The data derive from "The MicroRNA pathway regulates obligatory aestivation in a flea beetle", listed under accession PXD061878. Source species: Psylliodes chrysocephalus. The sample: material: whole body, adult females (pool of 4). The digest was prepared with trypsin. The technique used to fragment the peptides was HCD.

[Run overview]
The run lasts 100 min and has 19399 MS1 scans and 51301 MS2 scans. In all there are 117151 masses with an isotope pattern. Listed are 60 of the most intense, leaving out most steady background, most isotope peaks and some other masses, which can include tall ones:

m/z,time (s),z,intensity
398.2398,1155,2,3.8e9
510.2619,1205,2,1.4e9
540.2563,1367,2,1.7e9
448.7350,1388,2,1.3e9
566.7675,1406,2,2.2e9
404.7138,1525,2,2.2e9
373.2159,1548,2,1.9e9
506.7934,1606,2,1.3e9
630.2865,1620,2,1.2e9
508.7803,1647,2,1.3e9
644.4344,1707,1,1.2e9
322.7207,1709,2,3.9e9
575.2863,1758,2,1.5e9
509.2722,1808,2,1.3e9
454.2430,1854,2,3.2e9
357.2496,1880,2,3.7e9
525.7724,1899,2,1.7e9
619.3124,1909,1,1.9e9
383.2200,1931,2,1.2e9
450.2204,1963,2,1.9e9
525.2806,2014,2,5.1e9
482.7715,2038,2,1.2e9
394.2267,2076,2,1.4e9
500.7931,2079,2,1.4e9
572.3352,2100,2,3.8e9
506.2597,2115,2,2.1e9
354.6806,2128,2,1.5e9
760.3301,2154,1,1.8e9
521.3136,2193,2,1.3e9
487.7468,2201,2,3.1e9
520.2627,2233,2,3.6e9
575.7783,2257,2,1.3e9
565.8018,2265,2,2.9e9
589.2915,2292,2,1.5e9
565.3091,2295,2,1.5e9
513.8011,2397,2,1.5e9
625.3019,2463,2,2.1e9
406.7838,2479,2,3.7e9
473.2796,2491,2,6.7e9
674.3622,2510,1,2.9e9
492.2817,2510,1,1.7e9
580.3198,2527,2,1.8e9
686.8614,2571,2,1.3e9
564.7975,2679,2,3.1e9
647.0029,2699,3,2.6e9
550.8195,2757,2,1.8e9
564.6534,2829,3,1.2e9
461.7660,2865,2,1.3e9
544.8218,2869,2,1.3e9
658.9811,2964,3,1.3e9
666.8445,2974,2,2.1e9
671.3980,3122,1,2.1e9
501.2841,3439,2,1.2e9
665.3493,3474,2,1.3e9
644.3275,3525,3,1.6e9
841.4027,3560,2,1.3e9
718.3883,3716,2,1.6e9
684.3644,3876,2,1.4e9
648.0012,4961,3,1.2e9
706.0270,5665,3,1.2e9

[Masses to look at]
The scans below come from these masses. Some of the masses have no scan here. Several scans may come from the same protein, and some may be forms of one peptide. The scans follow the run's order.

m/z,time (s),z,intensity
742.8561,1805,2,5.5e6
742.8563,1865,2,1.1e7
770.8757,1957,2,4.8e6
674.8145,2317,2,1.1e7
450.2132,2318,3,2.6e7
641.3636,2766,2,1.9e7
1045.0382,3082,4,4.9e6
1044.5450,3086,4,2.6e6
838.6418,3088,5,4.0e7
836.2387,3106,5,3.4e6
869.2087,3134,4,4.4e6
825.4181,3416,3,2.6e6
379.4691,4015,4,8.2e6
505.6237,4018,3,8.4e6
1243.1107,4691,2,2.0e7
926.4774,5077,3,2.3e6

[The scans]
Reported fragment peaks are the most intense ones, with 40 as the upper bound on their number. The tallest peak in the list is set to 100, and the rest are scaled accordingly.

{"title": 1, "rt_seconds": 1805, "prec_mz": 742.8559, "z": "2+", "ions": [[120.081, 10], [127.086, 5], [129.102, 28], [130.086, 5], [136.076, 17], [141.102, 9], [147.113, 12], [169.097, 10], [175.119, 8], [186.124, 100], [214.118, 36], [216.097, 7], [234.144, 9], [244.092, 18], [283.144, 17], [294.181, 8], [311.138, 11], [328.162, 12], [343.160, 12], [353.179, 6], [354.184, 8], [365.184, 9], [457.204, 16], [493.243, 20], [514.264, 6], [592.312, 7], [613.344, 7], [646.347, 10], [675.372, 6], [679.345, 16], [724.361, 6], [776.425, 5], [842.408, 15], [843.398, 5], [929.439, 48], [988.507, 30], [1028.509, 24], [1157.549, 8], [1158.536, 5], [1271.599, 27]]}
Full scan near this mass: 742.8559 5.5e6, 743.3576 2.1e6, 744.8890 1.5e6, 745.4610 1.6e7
ID: NVNQ[Deamidated]VSYSVGAMSK (99%)
Peak identities:
a2: 186.12
y9: 929.44
b2: 214.12
y1-H2O: 129.10
y12: 1271.60
y10: 1028.51
y5: 493.24
internal NQ[Deamidated]: 244.09
immonium Y: 136.08
b4: 457.20
y7: 679.35
y8: 842.41
internal VNQ[Deamidated]: 343.16
y1: 147.11
b3: 328.16
b3-NH3: 311.14
y3: 365.18
y2: 234.14
y11: 1157.55
y6: 592.31
internal NQ[Deamidated]-CO: 216.10
y1-NH3: 130.09

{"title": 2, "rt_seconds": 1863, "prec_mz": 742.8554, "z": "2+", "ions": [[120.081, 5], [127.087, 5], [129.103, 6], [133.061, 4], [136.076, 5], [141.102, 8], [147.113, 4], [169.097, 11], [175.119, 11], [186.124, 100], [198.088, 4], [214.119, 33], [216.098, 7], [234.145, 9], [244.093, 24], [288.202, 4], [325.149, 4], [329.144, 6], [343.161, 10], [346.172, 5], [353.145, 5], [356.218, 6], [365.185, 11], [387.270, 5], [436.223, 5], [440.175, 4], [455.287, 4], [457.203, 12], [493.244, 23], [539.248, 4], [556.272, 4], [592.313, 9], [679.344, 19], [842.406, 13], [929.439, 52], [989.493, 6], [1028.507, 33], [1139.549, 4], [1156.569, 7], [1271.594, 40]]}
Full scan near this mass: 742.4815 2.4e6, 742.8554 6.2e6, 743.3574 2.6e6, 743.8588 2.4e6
Same precursor as scan 1. A modification may sit on another residue here, which would move the fragments between the two sites. Shared peaks include scan 1's y3, y5, y6, y7, y8, y9, y10 and y12.
ID: NVN[Deamidated]QVSYSVGAMSK (99%)
Peak identities:
a2: 186.12
y9: 929.44
y12: 1271.59
y10: 1028.51
b2: 214.12
internal N[Deamidated]Q: 244.09
y5: 493.24
y7: 679.34
y8: 842.41
b4: 457.20
y3: 365.19
internal VN[Deamidated]Q: 343.16
y6: 592.31
y2: 234.15
internal N[Deamidated]Q-CO: 216.10
y11: 1156.57
y1-H2O: 129.10
b3: 329.14
y4: 436.22
immonium Y: 136.08
y1: 147.11
b5-NH3: 539.25
b5: 556.27
b4-NH3: 440.18
y11-NH3: 1139.55

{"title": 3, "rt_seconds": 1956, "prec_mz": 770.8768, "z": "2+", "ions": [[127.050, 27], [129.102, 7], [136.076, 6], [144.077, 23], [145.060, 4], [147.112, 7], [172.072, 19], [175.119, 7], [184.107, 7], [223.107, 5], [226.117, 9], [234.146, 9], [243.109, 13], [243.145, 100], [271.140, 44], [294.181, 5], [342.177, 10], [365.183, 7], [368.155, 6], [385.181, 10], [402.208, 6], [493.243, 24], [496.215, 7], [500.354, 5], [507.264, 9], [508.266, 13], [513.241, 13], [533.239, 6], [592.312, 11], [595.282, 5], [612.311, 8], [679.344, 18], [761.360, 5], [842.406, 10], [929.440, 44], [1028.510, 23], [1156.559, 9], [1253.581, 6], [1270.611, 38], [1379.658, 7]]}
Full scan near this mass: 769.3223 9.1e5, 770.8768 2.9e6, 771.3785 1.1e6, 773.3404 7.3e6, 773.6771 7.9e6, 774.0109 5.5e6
Compared with scan 1, the neutral mass is about 56.04 Da heavier. Recurring here: scan 1's y2, y3, y5, y6, y7, y8, y9 and y10. Moved by the same mass: that scan's b4 to 513.24.
ID: [Carbamidomethyl]-NVNQVSYSVGAMSK (55%); or anything else (45%)
Peak identities:
a2: 243.15
b2: 271.14
y9: 929.44
y12: 1270.61
y5: 493.24
a1: 144.08
y10: 1028.51
b1: 172.07
y7: 679.34
internal NQ: 243.11
b4: 513.24
y6: 592.31
b3: 385.18
y8: 842.41
internal VNQ: 342.18
y2: 234.15
y11: 1156.56
b5: 612.31
y1-H2O: 129.10
y3: 365.18
y1: 147.11
b4-NH3: 496.22
b3-NH3: 368.16
immonium Y: 136.08
y12-NH3: 1253.58
b5-NH3: 595.28

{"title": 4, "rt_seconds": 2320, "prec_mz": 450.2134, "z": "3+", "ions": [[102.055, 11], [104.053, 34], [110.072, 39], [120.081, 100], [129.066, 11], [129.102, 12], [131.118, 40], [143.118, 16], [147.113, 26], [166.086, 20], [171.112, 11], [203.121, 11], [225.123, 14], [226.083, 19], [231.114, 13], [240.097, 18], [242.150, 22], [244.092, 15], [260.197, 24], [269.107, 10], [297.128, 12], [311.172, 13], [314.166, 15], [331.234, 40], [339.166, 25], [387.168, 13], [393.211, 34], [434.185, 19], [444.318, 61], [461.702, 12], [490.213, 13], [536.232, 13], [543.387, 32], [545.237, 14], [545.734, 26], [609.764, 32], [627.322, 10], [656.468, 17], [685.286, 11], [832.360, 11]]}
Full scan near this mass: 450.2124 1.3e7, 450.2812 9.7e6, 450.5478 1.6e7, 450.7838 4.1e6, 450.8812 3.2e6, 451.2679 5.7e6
ID: LQQFFNHHMF (99%)
Peak identities:
immonium F: 120.08
immonium H: 110.07
immonium M: 104.05
y9-NH3^2: 609.76
y8-NH3^2: 545.73
b2: 242.15
y1: 166.09
y3: 434.19
b2-NH3: 225.12
y7^2: 490.21
y2: 297.13
y5: 685.29
y6: 832.36

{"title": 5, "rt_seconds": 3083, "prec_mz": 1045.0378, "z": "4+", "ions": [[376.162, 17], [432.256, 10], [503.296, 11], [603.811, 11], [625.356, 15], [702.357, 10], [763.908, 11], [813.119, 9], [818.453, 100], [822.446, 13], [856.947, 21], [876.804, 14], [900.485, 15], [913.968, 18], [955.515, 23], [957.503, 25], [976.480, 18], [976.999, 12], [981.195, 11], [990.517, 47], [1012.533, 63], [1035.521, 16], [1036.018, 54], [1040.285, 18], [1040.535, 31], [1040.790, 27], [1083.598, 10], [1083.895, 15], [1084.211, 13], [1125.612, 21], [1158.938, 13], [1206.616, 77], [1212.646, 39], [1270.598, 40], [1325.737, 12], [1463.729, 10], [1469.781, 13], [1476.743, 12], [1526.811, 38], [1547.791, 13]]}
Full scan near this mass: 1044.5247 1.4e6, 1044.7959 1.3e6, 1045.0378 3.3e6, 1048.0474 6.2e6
ID: SPNFQKPKPPKPGQVAAHFTLGHYAGNVPYNISGWLEK picked at isotope +2 (50%); or SPNFQKPKPPKPGQ[Deamidated]VAAHFTLGHYAGNVPYNISGWLEK picked at isotope +1 (5%); or anything else (45%)
Peak identities (best match):
y10: 1206.62
b28^3: 990.52
p-NH3^4 M+1: 1040.54
p-NH3^4 M+2: 1040.79
b27^3: 957.50
b18^2: 955.52
p-NH3^4: 1040.29
b11^2: 625.36
b25^3: 900.49
b24^3: 876.80
y14: 1547.79
b23^3: 822.45
y13: 1476.74
y10^2: 603.81
y27^2: 1463.73
b6: 702.36

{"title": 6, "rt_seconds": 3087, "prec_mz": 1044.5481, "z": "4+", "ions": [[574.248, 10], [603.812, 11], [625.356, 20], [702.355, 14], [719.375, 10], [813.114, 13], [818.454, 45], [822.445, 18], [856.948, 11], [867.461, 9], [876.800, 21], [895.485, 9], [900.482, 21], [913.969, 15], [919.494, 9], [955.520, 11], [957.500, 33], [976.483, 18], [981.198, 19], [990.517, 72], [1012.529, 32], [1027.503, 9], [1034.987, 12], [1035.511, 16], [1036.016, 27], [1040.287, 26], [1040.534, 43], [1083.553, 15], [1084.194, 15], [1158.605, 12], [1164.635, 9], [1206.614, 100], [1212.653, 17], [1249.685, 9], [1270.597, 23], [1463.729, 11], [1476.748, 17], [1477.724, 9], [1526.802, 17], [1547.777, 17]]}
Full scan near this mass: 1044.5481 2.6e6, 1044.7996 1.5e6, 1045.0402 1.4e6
ID: SPNFQKPKPPKPGQVAAHFTLGHYAGNVPYNISGWLEK (90%)
Peak identities:
y10: 1206.61
b28^3: 990.52
p-NH3^4 M+1: 1040.53
b27^3: 957.50
p-NH3^4: 1040.29
b24^3: 876.80
b25^3: 900.48
b11^2: 625.36
b23^3: 822.45
y14: 1547.78
y13: 1476.75
y30^3: 1083.55
b6: 702.36
y32^3: 1158.61
b18^2: 955.52
y27^2: 1463.73
y10^2: 603.81
y6: 719.38
b22^2: 1164.64
b26^3: 919.49
b11: 1249.69

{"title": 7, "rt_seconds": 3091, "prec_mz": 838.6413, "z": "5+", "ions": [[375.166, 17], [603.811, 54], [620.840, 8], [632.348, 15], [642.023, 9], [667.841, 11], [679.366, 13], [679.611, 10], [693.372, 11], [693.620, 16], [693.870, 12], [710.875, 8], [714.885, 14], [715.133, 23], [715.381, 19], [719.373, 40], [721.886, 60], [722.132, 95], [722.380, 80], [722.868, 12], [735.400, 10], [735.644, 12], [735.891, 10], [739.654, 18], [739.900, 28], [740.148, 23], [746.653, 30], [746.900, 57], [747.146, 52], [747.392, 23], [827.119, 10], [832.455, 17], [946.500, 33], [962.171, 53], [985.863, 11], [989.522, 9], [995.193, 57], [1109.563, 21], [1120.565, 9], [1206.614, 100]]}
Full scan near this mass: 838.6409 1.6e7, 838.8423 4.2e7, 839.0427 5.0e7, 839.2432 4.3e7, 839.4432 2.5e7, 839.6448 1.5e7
ID: SPNFQKPK[Methyl]PPKPGQVAAHFTLGHYAGNVPYNISGWLEK (10%); or SPNFQK[Methyl]PKPPKPGQVAAHFTLGHYAGNVPYNISGWLEK (10%); or SPNFQKPKPPK[Methyl]PGQVAAHFTLGHYAGNVPYNISGWLEK (10%); or anything else (70%)
Peak identities (best match):
y10: 1206.61
b28^3: 995.19
y10^2: 603.81
b27^3: 962.17
y6: 719.37
y8: 946.50
y9: 1109.56
y7: 832.46
internal PYN: 375.17
b23^3: 827.12
b18^3: 642.02

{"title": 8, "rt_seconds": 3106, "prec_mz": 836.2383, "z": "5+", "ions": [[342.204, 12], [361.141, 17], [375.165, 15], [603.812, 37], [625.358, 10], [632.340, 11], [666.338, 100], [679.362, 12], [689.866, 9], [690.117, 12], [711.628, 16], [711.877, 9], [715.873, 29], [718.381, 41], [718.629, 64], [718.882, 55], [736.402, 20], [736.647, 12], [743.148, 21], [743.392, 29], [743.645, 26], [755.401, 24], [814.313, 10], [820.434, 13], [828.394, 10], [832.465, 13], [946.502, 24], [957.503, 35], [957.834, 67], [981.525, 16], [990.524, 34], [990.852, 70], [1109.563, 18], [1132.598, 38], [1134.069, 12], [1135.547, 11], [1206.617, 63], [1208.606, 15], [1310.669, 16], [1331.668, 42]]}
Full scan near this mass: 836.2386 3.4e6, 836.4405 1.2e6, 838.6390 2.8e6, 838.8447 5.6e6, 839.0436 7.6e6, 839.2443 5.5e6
ID: SPNFQKPKPPKPGQVAAHFTLGHYAGNVPYNISGWLEK picked at isotope +2 (40%); or SPNFQKPKPPKPGQVAAHFTLGHYAGN[Deamidated]VPYNISGWLEK picked at isotope +1 (15%); or anything else (45%)
Peak identities (best match):
b28^3 M+1: 990.85
b27^3 M+1: 957.83
y10: 1206.62
y10^2: 603.81
b27^3: 957.50
b28^3: 990.52
y8: 946.50
y9: 1109.56
internal PYN: 375.17
y7: 832.47
y5: 632.34
b11^2: 625.36

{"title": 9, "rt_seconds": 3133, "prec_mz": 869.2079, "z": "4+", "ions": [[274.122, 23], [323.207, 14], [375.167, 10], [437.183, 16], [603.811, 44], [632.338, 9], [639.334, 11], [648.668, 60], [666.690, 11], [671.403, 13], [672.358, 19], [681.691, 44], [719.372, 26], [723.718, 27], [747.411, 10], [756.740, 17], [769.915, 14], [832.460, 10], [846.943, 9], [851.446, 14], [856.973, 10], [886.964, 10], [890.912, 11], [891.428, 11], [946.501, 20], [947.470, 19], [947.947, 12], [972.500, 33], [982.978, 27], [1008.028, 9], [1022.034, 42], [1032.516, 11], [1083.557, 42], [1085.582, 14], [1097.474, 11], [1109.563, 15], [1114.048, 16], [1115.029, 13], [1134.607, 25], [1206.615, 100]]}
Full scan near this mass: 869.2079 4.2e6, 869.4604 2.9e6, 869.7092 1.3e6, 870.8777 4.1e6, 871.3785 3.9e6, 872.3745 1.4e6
Against scan 6, this peptide measures about 701.36 Da lighter. The peaks in common include that scan's y6, y10, y10^2 and y30^3. Moved by the same mass, divided by the ion's charge: that scan's b25^3 to 666.69 (b19^3 here), b27^3 to 723.72 (b21^3 here), b28^3 to 756.74 (b22^3 here).
ID: PKPPKPGQVAAHFTLGHYAGNVPYNISGWLEK (90%)
Peak identities:
y10: 1206.62
y10^2: 603.81
y30^3: 1083.56
b21^3: 723.72
y6: 719.37
b22^2: 1134.61
y8: 946.50
b22^3: 756.74
y9: 1109.56
b3: 323.21
b19^3: 666.69
internal PYN: 375.17
y7: 832.46
y5: 632.34

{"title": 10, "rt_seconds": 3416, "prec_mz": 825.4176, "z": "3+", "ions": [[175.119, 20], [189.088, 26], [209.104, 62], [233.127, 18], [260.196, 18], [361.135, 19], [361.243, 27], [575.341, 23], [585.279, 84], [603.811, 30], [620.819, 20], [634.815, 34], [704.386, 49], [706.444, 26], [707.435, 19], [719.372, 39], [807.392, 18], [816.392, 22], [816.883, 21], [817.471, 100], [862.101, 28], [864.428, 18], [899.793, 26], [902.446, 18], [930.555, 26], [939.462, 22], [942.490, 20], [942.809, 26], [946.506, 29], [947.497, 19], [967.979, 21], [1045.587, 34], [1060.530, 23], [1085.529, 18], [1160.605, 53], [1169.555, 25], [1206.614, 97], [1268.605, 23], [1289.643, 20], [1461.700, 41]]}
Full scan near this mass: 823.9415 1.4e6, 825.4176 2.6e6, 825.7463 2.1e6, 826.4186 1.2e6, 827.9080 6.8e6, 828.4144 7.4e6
Compared with scan 9, this peptide measures about 999.57 Da lighter. The peaks in common include scan 9's y6, y8, y10 and y10^2. Moved by the same mass, divided by the ion's charge: that scan's b22^2 to 634.82 (b12^2 here).
ID: AHFTLGHYAGNVPYNISGWLEK (60%); or anything else (40%)
Peak identities:
y10: 1206.61
b11^2: 585.28
b2: 209.10
y6: 719.37
b12^2: 634.82
y10^2: 603.81
y8: 946.51
b11: 1169.56
b12: 1268.61

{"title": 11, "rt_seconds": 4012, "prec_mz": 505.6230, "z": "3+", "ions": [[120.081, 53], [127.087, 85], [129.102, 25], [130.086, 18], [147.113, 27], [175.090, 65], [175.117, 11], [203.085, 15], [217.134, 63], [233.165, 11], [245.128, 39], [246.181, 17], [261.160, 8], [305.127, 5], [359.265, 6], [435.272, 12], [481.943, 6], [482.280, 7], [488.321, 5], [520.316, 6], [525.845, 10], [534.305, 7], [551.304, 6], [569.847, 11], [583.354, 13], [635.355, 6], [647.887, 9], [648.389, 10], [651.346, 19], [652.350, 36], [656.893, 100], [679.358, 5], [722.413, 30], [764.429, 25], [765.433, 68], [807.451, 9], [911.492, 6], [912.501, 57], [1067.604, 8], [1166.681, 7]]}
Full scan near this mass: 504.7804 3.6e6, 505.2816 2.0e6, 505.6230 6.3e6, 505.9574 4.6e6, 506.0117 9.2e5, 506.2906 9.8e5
ID: AMFDRLFKFLVK (99%)
Peak identities:
y10^2: 656.89
a2: 175.09
immonium F: 120.08
y11^2: 722.41
y1: 147.11
y1-H2O: 129.10
y1-NH3: 130.09
y2: 246.18
b2: 203.09
y9^2: 583.35
internal LF-CO: 233.17
y8^2: 525.85
y10-H2O^2 M+1: 648.39
y10-H2O^2: 647.89
internal LF: 261.16
y11^3 M+1: 482.28
y3: 359.27
y11^3: 481.94
y4-H2O: 488.32

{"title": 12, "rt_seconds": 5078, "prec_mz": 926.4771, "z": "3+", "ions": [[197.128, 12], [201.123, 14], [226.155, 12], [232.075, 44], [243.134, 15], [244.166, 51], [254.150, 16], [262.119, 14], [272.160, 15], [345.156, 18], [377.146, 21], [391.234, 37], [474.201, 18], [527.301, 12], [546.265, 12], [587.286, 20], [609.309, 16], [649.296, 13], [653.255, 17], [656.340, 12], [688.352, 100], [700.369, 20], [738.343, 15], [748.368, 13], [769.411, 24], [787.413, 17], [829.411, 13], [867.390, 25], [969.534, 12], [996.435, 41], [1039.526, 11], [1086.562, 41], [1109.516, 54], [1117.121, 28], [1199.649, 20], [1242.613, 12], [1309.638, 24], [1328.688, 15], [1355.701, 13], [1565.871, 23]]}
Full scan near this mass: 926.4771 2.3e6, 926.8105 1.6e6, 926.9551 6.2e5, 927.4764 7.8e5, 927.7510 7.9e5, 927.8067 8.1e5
ID: AC[Carbamidomethyl]IELIEKPMGILSILEEESMFPK (99%)
Peak identities:
y9: 1109.52
y2: 244.17
b2: 232.08
y8: 996.44
y3: 391.23
y7: 867.39
b14-H2O^2: 769.41
y11: 1309.64
b5: 587.29
b6: 700.37
b4: 474.20
b3: 345.16
y5: 609.31
y6: 738.34
internal IE: 243.13
internal LS: 201.12
b12: 1355.70
b7: 829.41
y9-H2O^2: 546.27
y2-H2O: 226.16
b11: 1242.61
y18^2: 1039.53

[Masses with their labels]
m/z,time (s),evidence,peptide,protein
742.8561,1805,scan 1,NVNQ[Deamidated]VSYSVGAMSK,"Myosin heavy chain, muscle (A0A9P0CBR1)"
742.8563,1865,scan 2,NVN[Deamidated]QVSYSVGAMSK,"Myosin heavy chain, muscle (A0A9P0CBR1)"
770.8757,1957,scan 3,[Carbamidomethyl]-NVNQVSYSVGAMSK (uncertain),"Myosin heavy chain, muscle (A0A9P0CBR1), if the peptide is right"
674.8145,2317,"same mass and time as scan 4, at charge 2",LQQFFNHHMF,"Myosin heavy chain, muscle (A0A9P0CBR1)"
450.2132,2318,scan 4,LQQFFNHHMF,"Myosin heavy chain, muscle (A0A9P0CBR1)"
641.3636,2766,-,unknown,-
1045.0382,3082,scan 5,SPNFQKPKPPKPGQVAAHFTLGHYAGNVPYNISGWLEK picked at isotope +2 (only a guess),"Myosin heavy chain, muscle (A0A9P0CBR1), if the peptide is right"
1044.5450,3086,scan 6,SPNFQKPKPPKPGQVAAHFTLGHYAGNVPYNISGWLEK,"Myosin heavy chain, muscle (A0A9P0CBR1)"
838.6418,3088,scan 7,SPNFQKPK[Methyl]PPKPGQVAAHFTLGHYAGNVPYNISGWLEK (only a guess),"Myosin heavy chain, muscle (A0A9P0CBR1), if the peptide is right"
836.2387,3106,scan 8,SPNFQKPKPPKPGQVAAHFTLGHYAGNVPYNISGWLEK picked at isotope +2 (only a guess),"Myosin heavy chain, muscle (A0A9P0CBR1), if the peptide is right"
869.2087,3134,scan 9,PKPPKPGQVAAHFTLGHYAGNVPYNISGWLEK,"Myosin heavy chain, muscle (A0A9P0CBR1)"
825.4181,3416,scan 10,AHFTLGHYAGNVPYNISGWLEK (uncertain),"Myosin heavy chain, muscle (A0A9P0CBR1), if the peptide is right"
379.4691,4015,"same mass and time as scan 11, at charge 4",AMFDRLFKFLVK,"Myosin heavy chain, muscle (A0A9P0CBR1)"
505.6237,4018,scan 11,AMFDRLFKFLVK,"Myosin heavy chain, muscle (A0A9P0CBR1)"
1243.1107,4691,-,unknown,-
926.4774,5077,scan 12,AC[Carbamidomethyl]IELIEKPMGILSILEEESMFPK,"Myosin heavy chain, muscle (A0A9P0CBR1)"

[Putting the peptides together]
- Scans 1, 2, 4, 6, 9, 11 and 12: 6 peptides of Myosin heavy chain, muscle (PSYICH_LOCUS1747, A0A9P0CBR1). These scans cover residues 415-440, 484-493, 518-541 and 559-596 of its 1962 residues. Scans 3, 5, 7, 8 and 10 may belong here too.